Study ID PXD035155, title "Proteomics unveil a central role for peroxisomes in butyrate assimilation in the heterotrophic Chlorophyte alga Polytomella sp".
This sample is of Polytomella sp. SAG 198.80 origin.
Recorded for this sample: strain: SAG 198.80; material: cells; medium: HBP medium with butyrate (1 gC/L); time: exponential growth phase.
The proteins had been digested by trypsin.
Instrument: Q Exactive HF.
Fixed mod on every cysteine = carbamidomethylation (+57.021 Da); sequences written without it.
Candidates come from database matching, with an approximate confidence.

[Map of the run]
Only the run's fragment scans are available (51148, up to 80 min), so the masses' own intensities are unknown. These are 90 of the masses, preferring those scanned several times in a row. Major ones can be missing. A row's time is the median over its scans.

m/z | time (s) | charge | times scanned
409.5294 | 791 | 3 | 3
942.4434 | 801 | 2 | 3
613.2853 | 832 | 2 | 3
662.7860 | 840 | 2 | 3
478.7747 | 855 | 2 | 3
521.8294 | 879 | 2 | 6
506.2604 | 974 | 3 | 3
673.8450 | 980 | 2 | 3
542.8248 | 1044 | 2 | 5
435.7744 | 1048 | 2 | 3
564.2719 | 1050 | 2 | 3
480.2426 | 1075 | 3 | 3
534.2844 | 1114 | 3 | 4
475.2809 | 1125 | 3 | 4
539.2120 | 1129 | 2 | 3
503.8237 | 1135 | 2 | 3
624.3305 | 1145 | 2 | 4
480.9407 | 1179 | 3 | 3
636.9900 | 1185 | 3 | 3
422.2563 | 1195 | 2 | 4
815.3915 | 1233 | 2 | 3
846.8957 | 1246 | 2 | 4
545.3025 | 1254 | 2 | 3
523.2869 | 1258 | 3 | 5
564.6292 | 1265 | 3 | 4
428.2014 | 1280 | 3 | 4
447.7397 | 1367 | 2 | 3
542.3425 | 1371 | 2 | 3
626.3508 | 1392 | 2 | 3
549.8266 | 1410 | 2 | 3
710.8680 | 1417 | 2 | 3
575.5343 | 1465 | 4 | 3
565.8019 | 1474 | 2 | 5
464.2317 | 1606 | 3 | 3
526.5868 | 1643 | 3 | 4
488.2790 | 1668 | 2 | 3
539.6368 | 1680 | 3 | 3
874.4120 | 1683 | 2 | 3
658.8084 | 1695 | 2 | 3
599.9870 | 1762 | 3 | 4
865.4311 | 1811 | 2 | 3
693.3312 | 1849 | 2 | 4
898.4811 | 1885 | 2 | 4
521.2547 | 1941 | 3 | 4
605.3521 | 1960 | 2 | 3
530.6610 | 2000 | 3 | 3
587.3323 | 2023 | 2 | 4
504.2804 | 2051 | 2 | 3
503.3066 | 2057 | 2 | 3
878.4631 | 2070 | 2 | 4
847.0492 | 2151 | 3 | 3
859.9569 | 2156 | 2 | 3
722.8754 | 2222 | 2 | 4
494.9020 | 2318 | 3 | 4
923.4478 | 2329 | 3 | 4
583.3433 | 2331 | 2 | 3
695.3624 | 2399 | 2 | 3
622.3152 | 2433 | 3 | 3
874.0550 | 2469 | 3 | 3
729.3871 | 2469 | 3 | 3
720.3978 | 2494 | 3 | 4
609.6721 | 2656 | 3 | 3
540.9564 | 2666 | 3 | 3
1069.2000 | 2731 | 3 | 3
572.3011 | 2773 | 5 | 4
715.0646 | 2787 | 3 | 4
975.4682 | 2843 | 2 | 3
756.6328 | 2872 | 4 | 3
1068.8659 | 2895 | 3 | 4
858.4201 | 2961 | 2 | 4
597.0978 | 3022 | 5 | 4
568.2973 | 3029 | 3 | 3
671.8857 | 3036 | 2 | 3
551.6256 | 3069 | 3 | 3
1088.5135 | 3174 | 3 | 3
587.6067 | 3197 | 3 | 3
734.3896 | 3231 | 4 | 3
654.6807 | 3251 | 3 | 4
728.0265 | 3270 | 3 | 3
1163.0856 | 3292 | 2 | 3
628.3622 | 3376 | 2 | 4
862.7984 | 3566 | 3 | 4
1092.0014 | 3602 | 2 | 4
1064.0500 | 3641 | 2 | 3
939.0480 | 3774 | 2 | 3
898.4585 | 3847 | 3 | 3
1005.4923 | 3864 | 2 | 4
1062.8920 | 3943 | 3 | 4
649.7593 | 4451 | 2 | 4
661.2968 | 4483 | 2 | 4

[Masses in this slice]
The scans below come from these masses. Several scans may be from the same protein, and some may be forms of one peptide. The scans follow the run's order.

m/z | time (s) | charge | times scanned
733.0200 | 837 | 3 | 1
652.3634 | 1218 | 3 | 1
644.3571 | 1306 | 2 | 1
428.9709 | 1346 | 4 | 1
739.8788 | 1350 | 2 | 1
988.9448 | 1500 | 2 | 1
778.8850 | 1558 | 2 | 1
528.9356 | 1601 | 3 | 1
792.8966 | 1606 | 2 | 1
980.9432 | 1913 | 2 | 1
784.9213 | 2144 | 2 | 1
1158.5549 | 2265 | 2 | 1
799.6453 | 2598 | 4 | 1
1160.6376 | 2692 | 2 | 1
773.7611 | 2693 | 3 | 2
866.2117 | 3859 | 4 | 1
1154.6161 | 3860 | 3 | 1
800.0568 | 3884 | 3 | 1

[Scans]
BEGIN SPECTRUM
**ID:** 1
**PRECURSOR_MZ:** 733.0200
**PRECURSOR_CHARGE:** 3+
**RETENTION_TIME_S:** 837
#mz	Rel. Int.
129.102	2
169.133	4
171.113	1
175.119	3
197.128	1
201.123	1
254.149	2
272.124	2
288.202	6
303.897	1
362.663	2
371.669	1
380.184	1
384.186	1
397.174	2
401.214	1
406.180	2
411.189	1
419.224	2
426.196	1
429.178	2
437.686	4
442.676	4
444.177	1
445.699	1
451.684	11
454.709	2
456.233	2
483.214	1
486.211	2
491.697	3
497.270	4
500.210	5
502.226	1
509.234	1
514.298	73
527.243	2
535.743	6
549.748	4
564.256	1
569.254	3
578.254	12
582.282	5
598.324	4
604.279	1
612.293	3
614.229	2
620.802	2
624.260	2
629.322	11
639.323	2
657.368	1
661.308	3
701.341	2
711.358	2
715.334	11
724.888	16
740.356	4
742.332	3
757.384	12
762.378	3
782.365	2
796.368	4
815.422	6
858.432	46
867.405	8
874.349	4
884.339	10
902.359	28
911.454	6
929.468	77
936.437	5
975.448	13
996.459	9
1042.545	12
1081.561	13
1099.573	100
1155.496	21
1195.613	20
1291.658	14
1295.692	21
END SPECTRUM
Fragment matches:
169.133: int(PV-28)
171.113: int(GI)
175.119: y1
197.128: int(PV)
254.149: int(PVG)
288.202: y2
362.663: b6-18^2
371.669: b6^2
426.196: b3
442.676: b7-18^2
451.684: b7^2
456.233: y8-18^2
491.697: b8-17^2
497.270: y4-17
500.210: b8^2
509.234: b4-18
514.298: y4
527.243: b4
549.748: b9^2
569.254: b10-18^2
578.254: b10^2
612.293: y5-17
624.260: b5-17
629.322: y5
661.308: b12-18^2
740.356: y6-17
742.332: b6
757.384: y6
858.432: y7
884.339: b7-18
902.359: b7
911.454: y8-18
929.468: y8
1042.545: y9
1081.561: y10-18
1099.573: y10
1155.496: b10
1295.692: y12
ID: KCHTNTCPVGIATQDPELR (confidence 99%)

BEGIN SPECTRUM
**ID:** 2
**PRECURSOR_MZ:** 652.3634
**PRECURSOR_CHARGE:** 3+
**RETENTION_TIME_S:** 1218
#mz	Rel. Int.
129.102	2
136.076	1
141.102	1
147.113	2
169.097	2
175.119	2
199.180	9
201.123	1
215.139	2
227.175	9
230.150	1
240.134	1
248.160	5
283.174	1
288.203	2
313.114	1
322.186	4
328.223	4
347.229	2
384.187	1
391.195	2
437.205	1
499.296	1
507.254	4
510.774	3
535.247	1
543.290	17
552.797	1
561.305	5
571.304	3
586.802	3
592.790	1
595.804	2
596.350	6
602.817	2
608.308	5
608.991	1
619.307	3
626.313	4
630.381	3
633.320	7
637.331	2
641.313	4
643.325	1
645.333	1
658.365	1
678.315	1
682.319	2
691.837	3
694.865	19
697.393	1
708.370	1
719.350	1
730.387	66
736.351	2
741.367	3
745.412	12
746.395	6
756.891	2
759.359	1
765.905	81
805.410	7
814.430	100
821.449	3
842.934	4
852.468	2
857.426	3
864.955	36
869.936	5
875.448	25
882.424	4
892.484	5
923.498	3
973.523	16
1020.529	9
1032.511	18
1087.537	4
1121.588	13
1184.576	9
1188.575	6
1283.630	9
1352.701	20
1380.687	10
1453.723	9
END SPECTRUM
Fragment matches:
129.102: y1-18
141.102: int(PA-28)
147.113: y1
169.097: int(PA)
199.180: a2
201.123: int(SL)
215.139: int(LT)
227.175: b2
230.150: y2-18
240.134: int(PAA)
248.160: y2
328.223: b3
347.229: y3
507.254: y4
543.290: y16^3
596.350: int(PAASLR)
608.308: y5
694.865: y13^2
730.387: y14^2
765.905: y15^2
814.430: y16^2
864.955: y17^2
1032.511: y10
ID: LLTPAASLRPGAAQTCVTK (confidence 99%)

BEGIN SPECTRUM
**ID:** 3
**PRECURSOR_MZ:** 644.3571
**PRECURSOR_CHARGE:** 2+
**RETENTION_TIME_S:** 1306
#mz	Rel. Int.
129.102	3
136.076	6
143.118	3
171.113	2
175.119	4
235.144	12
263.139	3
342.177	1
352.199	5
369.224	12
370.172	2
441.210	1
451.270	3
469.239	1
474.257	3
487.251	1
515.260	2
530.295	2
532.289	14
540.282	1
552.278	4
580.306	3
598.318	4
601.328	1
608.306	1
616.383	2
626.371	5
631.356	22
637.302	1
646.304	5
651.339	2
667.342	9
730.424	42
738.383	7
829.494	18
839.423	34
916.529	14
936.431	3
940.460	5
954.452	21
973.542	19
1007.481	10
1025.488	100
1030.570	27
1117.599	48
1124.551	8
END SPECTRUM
Fragment matches:
136.076: imm(Y)
143.118: a2
171.113: b2
175.119: y1
235.144: int(VY-28)
263.139: int(VY)
352.199: y3-17
369.224: y3
441.210: b6-18
515.260: y4-17
532.289: y4
540.282: b7-18
631.356: y5
730.424: y6
829.494: y7
916.529: y8
973.542: y9
1030.570: y10
1117.599: y11
ID: GLSGGSVVVYPPR (confidence 99%)

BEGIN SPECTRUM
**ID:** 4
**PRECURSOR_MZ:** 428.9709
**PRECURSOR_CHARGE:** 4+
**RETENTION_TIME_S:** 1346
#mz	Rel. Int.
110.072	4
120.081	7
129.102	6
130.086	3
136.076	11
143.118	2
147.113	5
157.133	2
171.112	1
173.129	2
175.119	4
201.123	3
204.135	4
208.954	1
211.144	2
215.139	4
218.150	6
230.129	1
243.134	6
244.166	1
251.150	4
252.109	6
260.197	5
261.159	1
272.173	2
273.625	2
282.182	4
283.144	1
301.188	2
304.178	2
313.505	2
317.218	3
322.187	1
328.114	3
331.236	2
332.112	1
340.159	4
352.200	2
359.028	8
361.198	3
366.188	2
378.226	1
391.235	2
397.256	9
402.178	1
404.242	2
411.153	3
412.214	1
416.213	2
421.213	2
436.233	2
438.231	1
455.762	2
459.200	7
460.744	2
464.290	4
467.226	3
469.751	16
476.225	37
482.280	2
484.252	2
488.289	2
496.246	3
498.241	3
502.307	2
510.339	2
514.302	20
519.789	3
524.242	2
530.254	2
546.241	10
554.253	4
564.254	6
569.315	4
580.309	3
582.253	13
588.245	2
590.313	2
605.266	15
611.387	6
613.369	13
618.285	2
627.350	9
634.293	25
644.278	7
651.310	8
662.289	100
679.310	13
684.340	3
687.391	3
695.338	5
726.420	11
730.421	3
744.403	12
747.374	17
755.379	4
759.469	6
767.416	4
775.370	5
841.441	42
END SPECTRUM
Fragment matches:
110.072: imm(H)
120.081: imm(F)
129.102: y1-18
130.086: y1-17
143.118: int(GL-28)
147.113: y1
171.112: int(GL)
211.144: int(LP)
215.139: int(TI)
251.150: int(IH)
260.197: y2
304.178: b2
313.505: y8^3
328.114: int(PDD)
332.112: int(DDT)
352.200: int(TIH)
361.198: b3
397.256: y3
459.200: b4-17
460.744: y8-18^2
467.226: int(DTIH)
469.751: y8^2
476.225: b4
510.339: y4
588.245: b5-17
605.266: b5
611.387: y5
634.293: a6
644.278: b6-18
662.289: b6
726.420: y6
747.374: a7
775.370: b7
841.441: y7
ID: RFGDEGLPDDTIHIK (confidence 99%)

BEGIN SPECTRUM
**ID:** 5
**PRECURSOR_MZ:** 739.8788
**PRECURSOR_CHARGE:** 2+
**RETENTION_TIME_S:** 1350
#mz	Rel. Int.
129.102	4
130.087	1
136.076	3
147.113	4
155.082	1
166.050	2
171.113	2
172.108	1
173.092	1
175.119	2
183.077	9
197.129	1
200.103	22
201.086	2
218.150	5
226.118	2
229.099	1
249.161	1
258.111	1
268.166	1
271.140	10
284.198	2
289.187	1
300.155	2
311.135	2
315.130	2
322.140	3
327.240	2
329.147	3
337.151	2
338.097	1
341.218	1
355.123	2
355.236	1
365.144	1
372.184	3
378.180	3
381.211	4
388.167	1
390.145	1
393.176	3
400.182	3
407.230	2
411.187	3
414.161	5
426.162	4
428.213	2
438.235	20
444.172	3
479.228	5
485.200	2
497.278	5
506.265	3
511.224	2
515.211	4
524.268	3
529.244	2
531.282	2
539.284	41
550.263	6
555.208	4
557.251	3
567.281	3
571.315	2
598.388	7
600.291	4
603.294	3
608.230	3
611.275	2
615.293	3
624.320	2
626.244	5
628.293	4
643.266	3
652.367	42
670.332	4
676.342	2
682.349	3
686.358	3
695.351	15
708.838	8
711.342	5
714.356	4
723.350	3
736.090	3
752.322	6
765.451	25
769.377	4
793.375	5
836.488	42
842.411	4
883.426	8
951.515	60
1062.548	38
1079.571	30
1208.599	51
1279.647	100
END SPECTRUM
Fragment matches:
129.102: y1-18
130.087: y1-17
136.076: imm(Y)
147.113: y1
172.108: a2
173.092: int(AE-28)
183.077: b2-17
200.103: b2
201.086: int(AE)
218.150: y2
271.140: b3
300.155: int(DAL)
311.135: int(QAE-18)
315.130: int(QDA)
322.140: int(TGY)
329.147: int(QAE)
381.211: y3
393.176: int(TGYA)
400.182: b4
428.213: int(QDAL)
438.235: y4
444.172: int(AEQD)
531.282: y10-18^2
539.284: y5
626.244: b6-17
643.266: b6
652.367: y6
695.351: y13-18^2
765.451: y7
836.488: y8
951.515: y9
1062.548: y10-17
1079.571: y10
1279.647: y12
ID: AQAEQDALLTGYAK (confidence 99%)

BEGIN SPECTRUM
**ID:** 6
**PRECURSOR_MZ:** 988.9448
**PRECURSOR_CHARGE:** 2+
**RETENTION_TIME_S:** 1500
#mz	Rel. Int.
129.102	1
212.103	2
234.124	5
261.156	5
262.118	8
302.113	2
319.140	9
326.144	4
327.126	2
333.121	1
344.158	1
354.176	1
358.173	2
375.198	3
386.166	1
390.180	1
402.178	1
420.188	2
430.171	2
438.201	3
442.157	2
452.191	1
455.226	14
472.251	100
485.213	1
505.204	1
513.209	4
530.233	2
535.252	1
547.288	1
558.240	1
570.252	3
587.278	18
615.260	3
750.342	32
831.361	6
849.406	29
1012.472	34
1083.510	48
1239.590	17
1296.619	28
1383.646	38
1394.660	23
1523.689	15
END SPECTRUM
Fragment matches:
129.102: y1-18
212.103: int(PN)
234.124: a2
261.156: y2
262.118: b2
302.113: b3-17
319.140: b3
326.144: int(PNN)
333.121: int(GAGM[+15.9949])
358.173: y3-17
375.198: y3
390.180: b4
430.171: b5-17
455.226: y4-17
472.251: y4
530.233: b6-64
570.252: y5-17
587.278: y5
750.342: y6
849.406: y7
1012.472: y8
1083.510: y9
1239.590: y11
1296.619: y12
1383.646: y13
ID: NFGAGM[+15.9949]SGGVAYVYDPNNK (confidence 99%)

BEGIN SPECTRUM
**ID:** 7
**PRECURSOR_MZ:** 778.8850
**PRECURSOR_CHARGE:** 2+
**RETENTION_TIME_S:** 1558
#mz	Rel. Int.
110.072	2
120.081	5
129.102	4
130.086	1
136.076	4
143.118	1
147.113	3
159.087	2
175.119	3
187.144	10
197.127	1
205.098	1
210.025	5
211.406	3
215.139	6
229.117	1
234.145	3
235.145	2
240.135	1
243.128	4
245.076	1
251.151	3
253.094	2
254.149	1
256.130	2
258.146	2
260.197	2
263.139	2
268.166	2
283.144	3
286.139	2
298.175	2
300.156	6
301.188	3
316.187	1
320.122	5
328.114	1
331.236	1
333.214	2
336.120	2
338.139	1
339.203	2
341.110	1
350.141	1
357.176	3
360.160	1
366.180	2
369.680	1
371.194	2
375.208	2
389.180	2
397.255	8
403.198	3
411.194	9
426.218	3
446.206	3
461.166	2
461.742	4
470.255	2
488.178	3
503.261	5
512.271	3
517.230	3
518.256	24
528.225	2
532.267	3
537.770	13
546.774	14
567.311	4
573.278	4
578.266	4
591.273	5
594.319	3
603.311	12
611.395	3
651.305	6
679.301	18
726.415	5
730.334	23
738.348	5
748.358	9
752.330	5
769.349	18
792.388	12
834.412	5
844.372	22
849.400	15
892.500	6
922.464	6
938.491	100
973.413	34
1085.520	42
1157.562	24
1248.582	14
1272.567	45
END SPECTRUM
Relative to scan 4, this peptide measures about 156.10 Da lighter. Shared peaks include that scan's y1, y2, y3, y5 and y6. Shifted by that mass: that scan's b3 to 205.098 (b2 here), b4 to 320.122 (b3 here).
Fragment matches:
110.072: imm(H)
120.081: imm(F)
129.102: y1-18
130.086: y1-17
147.113: y1
205.098: b2
260.197: y2
268.166: int(GLP)
300.156: int(EGL)
320.122: b3
328.114: int(PDD)
397.255: y3
488.178: b5-18
611.395: y5
679.301: int(PDDTIH)
726.415: y6
938.491: y8
ID: FGDEGLPDDTIHIK (confidence 99%)

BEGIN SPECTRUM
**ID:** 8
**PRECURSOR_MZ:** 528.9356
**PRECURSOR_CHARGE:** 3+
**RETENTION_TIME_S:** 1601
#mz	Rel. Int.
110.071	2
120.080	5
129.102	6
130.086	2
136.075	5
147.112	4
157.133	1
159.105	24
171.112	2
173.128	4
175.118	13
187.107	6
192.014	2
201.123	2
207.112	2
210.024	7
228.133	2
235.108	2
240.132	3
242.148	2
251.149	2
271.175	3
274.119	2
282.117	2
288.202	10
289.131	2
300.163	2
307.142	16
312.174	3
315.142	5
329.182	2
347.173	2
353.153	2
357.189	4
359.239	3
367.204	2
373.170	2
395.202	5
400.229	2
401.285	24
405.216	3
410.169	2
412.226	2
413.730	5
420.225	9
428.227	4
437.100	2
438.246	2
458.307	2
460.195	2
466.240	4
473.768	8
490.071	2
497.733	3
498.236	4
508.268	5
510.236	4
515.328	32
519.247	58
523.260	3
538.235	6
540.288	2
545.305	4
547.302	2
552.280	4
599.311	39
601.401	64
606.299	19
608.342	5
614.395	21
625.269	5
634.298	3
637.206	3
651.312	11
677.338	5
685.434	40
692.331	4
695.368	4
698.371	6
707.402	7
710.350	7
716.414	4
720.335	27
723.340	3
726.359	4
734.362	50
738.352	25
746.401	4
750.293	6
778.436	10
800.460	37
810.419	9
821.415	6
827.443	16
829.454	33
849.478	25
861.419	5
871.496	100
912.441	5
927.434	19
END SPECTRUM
Fragment matches:
110.071: imm(H)
129.102: y1-18
130.086: y1-17
147.112: y1
173.128: a2
201.123: b2
240.132: b3-18
289.131: y2-18
307.142: y2
367.204: a4
395.202: b4
420.225: y3
438.246: a5
466.240: b5
523.260: b6
606.299: y4
634.298: b7-17
651.312: b7
677.338: y5
710.350: a8
720.335: b8-18
734.362: y6
738.352: b8
ID: LSGHAGQSLGAWLCK (confidence 99%)

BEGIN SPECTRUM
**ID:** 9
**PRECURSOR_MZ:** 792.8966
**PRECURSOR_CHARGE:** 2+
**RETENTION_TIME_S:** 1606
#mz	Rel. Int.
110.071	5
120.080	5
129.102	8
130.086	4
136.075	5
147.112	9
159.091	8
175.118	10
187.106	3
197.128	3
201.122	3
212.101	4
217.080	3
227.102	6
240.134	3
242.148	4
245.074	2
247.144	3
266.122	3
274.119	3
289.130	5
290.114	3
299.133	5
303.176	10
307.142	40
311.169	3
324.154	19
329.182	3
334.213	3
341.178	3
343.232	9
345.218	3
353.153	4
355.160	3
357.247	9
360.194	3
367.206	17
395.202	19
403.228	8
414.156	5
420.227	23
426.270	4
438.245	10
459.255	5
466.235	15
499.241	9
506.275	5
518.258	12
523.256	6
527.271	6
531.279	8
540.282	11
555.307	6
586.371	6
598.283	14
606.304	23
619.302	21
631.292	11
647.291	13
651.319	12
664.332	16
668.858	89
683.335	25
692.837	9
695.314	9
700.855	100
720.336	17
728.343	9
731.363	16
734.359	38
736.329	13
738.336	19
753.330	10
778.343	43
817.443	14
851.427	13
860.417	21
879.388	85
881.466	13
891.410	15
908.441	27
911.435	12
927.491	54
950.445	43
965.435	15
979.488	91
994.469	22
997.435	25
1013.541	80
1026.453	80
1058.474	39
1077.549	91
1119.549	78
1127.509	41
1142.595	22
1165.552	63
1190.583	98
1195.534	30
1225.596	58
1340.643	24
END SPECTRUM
Same neutral mass as scan 8, at another charge and at about the same time. Recurring here: scan 8's b6, b7, b8, y1, y2, y3, y4 and y6.
Fragment matches:
110.071: imm(H)
129.102: y1-18
130.086: y1-17
147.112: y1
159.091: imm(W)
201.122: b2
240.134: b3-18
242.148: int(LGA)
266.122: int(GHA)
289.130: y2-18
290.114: y2-17
307.142: y2
311.169: int(QSL-18)
329.182: int(QSL)
353.153: int(SGHA)
367.206: a4
395.202: b4
420.227: y3
438.245: a5
466.235: b5
523.256: b6
606.304: y4
651.319: b7
664.332: y12^2
692.837: y13^2
720.336: b8-18
734.359: y6
738.336: b8
851.427: b9
891.410: b10-17
908.441: b10
979.488: b11
1119.549: y10
1165.552: b12
1190.583: y11
ID: LSGHAGQSLGAWLCK (confidence 99%)

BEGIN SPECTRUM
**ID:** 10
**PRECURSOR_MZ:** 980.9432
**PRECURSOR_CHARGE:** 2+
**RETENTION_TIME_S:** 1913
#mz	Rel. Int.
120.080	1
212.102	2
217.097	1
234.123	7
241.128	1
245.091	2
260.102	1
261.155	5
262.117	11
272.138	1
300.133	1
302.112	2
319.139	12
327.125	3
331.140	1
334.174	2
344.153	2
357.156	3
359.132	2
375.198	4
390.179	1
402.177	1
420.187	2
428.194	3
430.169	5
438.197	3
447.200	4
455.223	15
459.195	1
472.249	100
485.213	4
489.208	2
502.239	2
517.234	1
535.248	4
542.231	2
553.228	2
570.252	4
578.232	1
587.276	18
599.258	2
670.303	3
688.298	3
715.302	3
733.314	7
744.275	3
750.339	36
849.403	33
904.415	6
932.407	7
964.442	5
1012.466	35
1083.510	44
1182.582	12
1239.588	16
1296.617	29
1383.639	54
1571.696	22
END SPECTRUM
Compared with scan 6, this peptide measures about 16.00 Da lighter. Shared peaks include scan 6's y5, y6, y7, y8, y9, y11, y12 and y13.
Fragment matches:
120.080: imm(F)
212.102: int(PN)
234.123: a2
245.091: b2-17
261.155: y2
262.117: b2
302.112: b3-17
319.139: b3
334.174: int(VAY)
375.198: y3
390.179: b4
430.169: b5-17
447.200: b5
455.223: y4-17
472.249: y4
570.252: y5-17
578.232: b6
587.276: y5
733.314: y6-17
750.339: y6
849.403: y7
932.407: b11-17
1012.466: y8
1083.510: y9
1182.582: y10
1239.588: y11
1296.617: y12
1383.639: y13
1571.696: y15
ID: NFGAGMSGGVAYVYDPNNK (confidence 99%)

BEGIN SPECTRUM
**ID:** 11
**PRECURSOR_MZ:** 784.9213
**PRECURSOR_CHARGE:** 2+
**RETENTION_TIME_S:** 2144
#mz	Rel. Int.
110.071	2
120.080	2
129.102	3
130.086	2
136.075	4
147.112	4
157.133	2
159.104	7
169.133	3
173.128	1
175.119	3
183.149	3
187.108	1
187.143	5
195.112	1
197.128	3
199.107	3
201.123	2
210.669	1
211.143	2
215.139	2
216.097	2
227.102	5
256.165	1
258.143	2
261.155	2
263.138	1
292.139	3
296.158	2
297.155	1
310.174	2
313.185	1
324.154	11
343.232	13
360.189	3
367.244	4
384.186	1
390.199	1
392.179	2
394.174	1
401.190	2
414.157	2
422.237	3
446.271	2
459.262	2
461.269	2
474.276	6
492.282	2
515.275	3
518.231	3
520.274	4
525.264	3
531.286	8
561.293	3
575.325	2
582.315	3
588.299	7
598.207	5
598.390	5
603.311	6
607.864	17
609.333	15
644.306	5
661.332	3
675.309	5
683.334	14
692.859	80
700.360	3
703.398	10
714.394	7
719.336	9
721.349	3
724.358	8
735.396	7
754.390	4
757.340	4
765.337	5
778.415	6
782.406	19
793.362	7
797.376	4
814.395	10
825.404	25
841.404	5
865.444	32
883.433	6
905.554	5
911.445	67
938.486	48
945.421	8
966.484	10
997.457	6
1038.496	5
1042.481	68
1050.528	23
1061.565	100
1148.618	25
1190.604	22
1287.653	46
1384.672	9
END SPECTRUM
Fragment matches:
129.102: y1-18
130.086: y1-17
136.075: imm(Y)
147.112: y1
157.133: a2
324.154: int(PPE)
343.232: y3
360.189: int(PVY)
392.179: int(YVE)
474.276: y4
520.274: int(PPEPV)
531.286: y9^2
588.299: int(PVYVE)
603.311: y5
683.334: int(PPEPVY)
692.859: y12^2
719.336: int(PVYVEM)
865.444: y7
1061.565: y9
1190.604: y10
1287.653: y11
ID: AIPPEPVYVEMPVK (confidence 99%)

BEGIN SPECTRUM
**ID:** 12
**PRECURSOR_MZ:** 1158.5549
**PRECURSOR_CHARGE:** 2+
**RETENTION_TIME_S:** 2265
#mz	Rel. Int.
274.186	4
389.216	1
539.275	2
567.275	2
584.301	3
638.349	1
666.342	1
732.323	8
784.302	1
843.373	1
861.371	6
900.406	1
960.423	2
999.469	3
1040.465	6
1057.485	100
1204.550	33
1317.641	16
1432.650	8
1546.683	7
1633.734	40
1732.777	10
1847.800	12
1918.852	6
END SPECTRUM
Fragment matches:
274.186: y2
389.216: y3
567.275: b6-17
584.301: b6
666.342: b7-17
732.323: y6
861.371: y7
960.423: y8
999.469: b10
1040.465: y9-17
1057.485: y9
1204.550: y10
1317.641: y11
1432.650: y12
1546.683: y13
1633.734: y14
1732.777: y15
1847.800: y16
1918.852: y17
ID: VLANADVSNDLFPVENNDDVR (confidence 99%)

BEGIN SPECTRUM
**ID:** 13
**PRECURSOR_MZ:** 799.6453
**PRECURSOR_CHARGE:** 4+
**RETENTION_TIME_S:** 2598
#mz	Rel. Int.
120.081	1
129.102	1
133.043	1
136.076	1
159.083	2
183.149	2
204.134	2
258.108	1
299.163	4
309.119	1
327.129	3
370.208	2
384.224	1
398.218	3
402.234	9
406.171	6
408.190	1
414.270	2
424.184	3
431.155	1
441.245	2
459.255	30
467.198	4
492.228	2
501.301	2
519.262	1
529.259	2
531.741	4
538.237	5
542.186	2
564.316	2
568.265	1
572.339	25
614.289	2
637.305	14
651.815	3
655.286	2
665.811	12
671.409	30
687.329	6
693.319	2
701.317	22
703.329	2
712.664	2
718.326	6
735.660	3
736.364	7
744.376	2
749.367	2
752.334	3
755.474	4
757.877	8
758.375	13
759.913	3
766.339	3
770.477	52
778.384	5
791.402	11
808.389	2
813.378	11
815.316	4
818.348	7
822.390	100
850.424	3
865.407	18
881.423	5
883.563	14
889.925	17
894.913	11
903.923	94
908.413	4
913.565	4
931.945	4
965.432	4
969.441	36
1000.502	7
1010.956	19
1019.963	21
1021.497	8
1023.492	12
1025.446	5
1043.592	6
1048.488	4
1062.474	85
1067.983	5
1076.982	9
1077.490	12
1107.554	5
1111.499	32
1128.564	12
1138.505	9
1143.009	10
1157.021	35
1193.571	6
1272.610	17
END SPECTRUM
Fragment matches:
129.102: y1-18
133.043: imm(C(cam))
136.076: imm(Y)
204.134: y2
384.224: y4-18
402.234: y4
441.245: y5-18
459.255: y5
467.198: b5
538.237: b6
572.339: y6
637.305: b7
665.811: b14^2
671.409: y7
718.326: b22^3
736.364: b8
749.367: b16-17^2
757.877: b16^2
758.375: b16^2 iso1
770.477: y8
813.378: b17-18^2
822.390: b17^2
865.407: b9
883.563: y9
894.913: b18-18^2
903.923: b18^2
969.441: b19^2
1010.956: b20-18^2
1019.963: b20^2
1021.497: b11
1043.592: y10
1048.488: b21^2
1067.983: b22-18^2
1076.982: b22^2
1077.490: b22^2 iso1
1128.564: y22-18^2
ID: NSGAHAVVEGVGDHALEYMTGGCIVVLGPTGK (confidence 99%)

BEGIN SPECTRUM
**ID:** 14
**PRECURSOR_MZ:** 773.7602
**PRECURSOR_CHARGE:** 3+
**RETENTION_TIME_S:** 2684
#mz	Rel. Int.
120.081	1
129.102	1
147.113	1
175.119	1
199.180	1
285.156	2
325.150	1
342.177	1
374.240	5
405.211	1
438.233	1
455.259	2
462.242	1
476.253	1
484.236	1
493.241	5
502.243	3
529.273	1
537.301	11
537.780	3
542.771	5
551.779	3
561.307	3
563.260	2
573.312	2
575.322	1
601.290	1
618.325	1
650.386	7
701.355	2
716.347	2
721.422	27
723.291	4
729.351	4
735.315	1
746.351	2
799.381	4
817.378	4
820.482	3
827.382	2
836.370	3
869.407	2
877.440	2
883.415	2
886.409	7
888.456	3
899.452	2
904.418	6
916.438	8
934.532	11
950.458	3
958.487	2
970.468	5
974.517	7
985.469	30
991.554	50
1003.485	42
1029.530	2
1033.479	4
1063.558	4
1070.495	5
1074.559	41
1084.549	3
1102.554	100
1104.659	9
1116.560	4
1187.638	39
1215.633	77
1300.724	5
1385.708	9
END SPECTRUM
Fragment matches:
120.081: imm(F)
129.102: y1-18
147.113: y1
285.156: int(IGN)
342.177: int(GNVA)
374.240: y4
405.211: b4
462.242: int(SAFR)
493.241: b9-18^2
502.243: b9^2
537.301: y5
542.771: b10-18^2
551.779: b10^2
561.307: b5
650.386: y6
721.422: y7
820.482: y8
888.456: a8
916.438: b8
934.532: y9
974.517: y10-17
985.469: b9-18
991.554: y10
1003.485: b9
1074.559: a10
1084.549: b10-18
1102.554: b10
1187.638: a11
1215.633: b11
ID: VSAFRPEESVIIGNVALYGAVK (confidence 99%)

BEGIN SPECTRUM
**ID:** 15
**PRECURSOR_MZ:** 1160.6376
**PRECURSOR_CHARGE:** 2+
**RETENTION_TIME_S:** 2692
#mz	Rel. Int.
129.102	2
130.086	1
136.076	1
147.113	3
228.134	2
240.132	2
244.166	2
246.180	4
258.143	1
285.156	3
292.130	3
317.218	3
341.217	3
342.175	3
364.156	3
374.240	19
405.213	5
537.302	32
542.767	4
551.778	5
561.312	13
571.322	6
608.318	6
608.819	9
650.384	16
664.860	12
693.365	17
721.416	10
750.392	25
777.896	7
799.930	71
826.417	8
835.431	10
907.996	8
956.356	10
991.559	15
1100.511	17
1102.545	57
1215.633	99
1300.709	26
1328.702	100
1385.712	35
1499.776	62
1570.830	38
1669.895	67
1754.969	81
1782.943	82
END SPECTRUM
Fragment matches:
129.102: y1-18
130.086: y1-17
136.076: imm(Y)
147.113: y1
228.134: int(GAV)
240.132: b3-18
246.180: y2
258.143: b3
285.156: int(IGN)
292.130: int(YGA)
317.218: y3
342.175: int(GNVA)
374.240: y4
405.213: b4
537.302: y5
561.312: b5
608.318: b11^2
608.819: b11^2 iso1
650.384: y6
664.860: b12^2
693.365: b13^2
721.416: y7
750.392: b14^2
799.930: b15^2
991.559: y10
1102.545: b10
1215.633: b11
1328.702: b12
1499.776: b14
1669.895: b16
1754.969: a17
1782.943: b17
ID: VSAFRPEESVIIGNVALYGAVK selected as M+1 (confidence 99%)

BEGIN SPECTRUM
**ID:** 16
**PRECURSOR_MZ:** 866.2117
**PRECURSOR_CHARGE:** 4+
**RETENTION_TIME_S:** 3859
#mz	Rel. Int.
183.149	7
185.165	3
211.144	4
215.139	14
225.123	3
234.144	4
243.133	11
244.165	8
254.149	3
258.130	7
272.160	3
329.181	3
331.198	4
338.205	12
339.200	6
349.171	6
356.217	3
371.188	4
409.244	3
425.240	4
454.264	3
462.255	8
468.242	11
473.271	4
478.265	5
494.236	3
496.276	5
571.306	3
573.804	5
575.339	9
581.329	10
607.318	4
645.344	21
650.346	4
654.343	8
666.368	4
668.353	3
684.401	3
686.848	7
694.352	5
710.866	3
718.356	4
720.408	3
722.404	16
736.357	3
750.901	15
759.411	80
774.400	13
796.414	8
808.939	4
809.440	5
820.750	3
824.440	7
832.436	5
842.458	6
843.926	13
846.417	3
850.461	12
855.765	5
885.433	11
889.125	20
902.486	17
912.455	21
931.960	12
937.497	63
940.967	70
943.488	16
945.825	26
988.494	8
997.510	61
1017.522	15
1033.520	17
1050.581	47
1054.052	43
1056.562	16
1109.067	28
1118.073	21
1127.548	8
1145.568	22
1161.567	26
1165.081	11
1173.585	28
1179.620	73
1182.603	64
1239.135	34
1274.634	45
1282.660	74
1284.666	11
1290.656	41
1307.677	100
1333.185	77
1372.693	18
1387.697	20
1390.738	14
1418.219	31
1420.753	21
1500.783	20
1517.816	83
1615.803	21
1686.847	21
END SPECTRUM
Fragment matches:
215.139: a2
225.123: b2-18
243.133: b2
244.165: y2
254.149: int(LAS-18)
272.160: int(LAS)
329.181: int(KEA)
331.198: y3
338.205: b3-18
356.217: b3
371.188: int(LEQ)
409.244: b4-18
473.271: y5
496.276: b5-18
645.344: y7
684.401: b7
694.352: y13^2
750.901: y14^2
774.400: y8
843.926: y16^2
889.125: y25^3
902.486: y9
912.455: y17^2
931.960: y18-18^2
940.967: y18^2
945.825: y27^3
988.494: y19-18^2
997.510: y19^2
1017.522: y10
1054.052: y20^2
1109.067: y21-18^2
1118.073: y21^2
1127.548: y11-18
1145.568: y11
1173.585: y22-18^2
1182.603: y22^2
1239.135: y23^2
1274.634: y12
1282.660: y24^2
1333.185: y25^2
1387.697: y13
1418.219: y27^2
1500.783: y14
1615.803: y15
1686.847: y16
ID: EILASLGLTSLEQLIGHADLLEQDKEATAASPK (confidence 99%)

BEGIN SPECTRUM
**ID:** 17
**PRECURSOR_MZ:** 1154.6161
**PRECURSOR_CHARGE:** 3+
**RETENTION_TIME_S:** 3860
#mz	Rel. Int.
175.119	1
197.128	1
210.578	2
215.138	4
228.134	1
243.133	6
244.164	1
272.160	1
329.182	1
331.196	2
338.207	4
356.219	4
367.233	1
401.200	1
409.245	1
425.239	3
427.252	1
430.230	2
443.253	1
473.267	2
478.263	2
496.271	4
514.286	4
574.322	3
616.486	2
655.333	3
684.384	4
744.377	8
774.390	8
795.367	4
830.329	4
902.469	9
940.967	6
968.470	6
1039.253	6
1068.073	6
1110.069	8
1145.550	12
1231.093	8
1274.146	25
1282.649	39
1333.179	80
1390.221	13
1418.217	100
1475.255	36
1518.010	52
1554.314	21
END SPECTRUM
Same neutral mass as scan 16, at another charge and at about the same time. The peaks in common include that scan's y2, y3, y5, y8, y18^2, y24^2, y25^2 and y27^2.
Fragment matches:
215.138: a2
228.134: y5-18^2
243.133: b2
244.164: y2
272.160: int(LAS)
329.182: int(KEA)
331.196: y3
338.207: b3-18
356.219: b3
409.245: b4-18
427.252: b4
430.230: int(KEAT)
473.267: y5
496.271: b5-18
514.286: b5
574.322: y6
684.384: b7
774.390: y8
940.967: y18^2
1274.146: y24-17^2
1282.649: y24^2
1333.179: y25^2
1418.217: y27^2
ID: EILASLGLTSLEQLIGHADLLEQDKEATAASPK (confidence 90%)

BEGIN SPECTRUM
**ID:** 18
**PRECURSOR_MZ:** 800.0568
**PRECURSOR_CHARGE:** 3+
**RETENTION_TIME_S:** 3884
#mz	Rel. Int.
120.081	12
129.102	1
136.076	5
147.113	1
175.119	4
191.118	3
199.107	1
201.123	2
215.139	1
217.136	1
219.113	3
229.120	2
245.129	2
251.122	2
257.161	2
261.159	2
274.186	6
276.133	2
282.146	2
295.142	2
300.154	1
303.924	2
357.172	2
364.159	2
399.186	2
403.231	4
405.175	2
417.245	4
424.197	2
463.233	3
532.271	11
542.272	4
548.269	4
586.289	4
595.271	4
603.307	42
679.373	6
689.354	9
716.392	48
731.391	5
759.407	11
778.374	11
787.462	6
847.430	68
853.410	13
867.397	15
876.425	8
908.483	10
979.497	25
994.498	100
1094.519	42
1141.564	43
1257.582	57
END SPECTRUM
Fragment matches:
120.081: imm(F)
136.076: imm(Y)
175.119: y1
191.118: a2
217.136: int(MI-28)
219.113: b2
245.129: int(MI)
257.161: y2-17
274.186: y2
276.133: b3
295.142: int(FF)
364.159: int(PEH)
403.231: y3
405.175: b4
463.233: int(FMIA)
532.271: y4
603.307: y5
716.392: y6
847.430: y7
867.397: b8
994.498: y8
1094.519: b10
1141.564: y9
1257.582: b11
ID: FAGEPEHVINYFFMIAEEVR (confidence 99%)

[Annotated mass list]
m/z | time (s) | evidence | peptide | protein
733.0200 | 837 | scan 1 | KCHTNTCPVGIATQDPELR | Glutamine amidotransferase type-2 domain-containing protein (A0A7S0VRE8)
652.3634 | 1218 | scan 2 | LLTPAASLRPGAAQTCVTK | Glutamine amidotransferase type-2 domain-containing protein (A0A7S0VRE8)
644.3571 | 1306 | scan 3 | GLSGGSVVVYPPR | Glutamine amidotransferase type-2 domain-containing protein (A0A7S0VRE8)
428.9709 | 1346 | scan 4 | RFGDEGLPDDTIHIK | Glutamine amidotransferase type-2 domain-containing protein (A0A7S0VRE8)
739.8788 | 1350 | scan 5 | AQAEQDALLTGYAK | Glutamine amidotransferase type-2 domain-containing protein (A0A7S0VRE8)
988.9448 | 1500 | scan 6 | NFGAGM[+15.9949]SGGVAYVYDPNNK | Glutamine amidotransferase type-2 domain-containing protein (A0A7S0VRE8)
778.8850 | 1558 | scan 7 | FGDEGLPDDTIHIK | Glutamine amidotransferase type-2 domain-containing protein (A0A7S0VRE8)
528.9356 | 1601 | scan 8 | LSGHAGQSLGAWLCK | Glutamine amidotransferase type-2 domain-containing protein (A0A7S0VRE8)
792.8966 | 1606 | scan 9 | LSGHAGQSLGAWLCK | Glutamine amidotransferase type-2 domain-containing protein (A0A7S0VRE8)
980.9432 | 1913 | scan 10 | NFGAGMSGGVAYVYDPNNK | Glutamine amidotransferase type-2 domain-containing protein (A0A7S0VRE8)
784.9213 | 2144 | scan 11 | AIPPEPVYVEMPVK | Glutamine amidotransferase type-2 domain-containing protein (A0A7S0VRE8)
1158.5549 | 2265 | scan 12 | VLANADVSNDLFPVENNDDVR | Glutamine amidotransferase type-2 domain-containing protein (A0A7S0VRE8)
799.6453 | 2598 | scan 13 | NSGAHAVVEGVGDHALEYMTGGCIVVLGPTGK | Glutamine amidotransferase type-2 domain-containing protein (A0A7S0VRE8)
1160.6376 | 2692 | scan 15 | VSAFRPEESVIIGNVALYGAVK selected as M+1 | Glutamine amidotransferase type-2 domain-containing protein (A0A7S0VRE8)
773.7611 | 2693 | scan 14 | VSAFRPEESVIIGNVALYGAVK | Glutamine amidotransferase type-2 domain-containing protein (A0A7S0VRE8)
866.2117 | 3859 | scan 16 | EILASLGLTSLEQLIGHADLLEQDKEATAASPK | Glutamine amidotransferase type-2 domain-containing protein (A0A7S0VRE8)
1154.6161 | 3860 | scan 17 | EILASLGLTSLEQLIGHADLLEQDKEATAASPK | Glutamine amidotransferase type-2 domain-containing protein (A0A7S0VRE8)
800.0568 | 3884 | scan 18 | FAGEPEHVINYFFMIAEEVR | Glutamine amidotransferase type-2 domain-containing protein (A0A7S0VRE8)

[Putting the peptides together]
- Scans 1, 2, 3, 4, 5, 6, 7, 8, 9, 10, 11, 12, 13, 14, 15, 16, 17 and 18: 14 peptides of Glutamine amidotransferase type-2 domain-containing protein (PPAR00522_LOCUS19650, A0A7S0VRE8, Polytomella parva). These scans cover residues 1244-1262, 1265-1317, 1326-1344, 1370-1383, 1400-1429, 1446-1480, 1497-1547, 1550-1570 and 1623-1636 of its 1701 residues.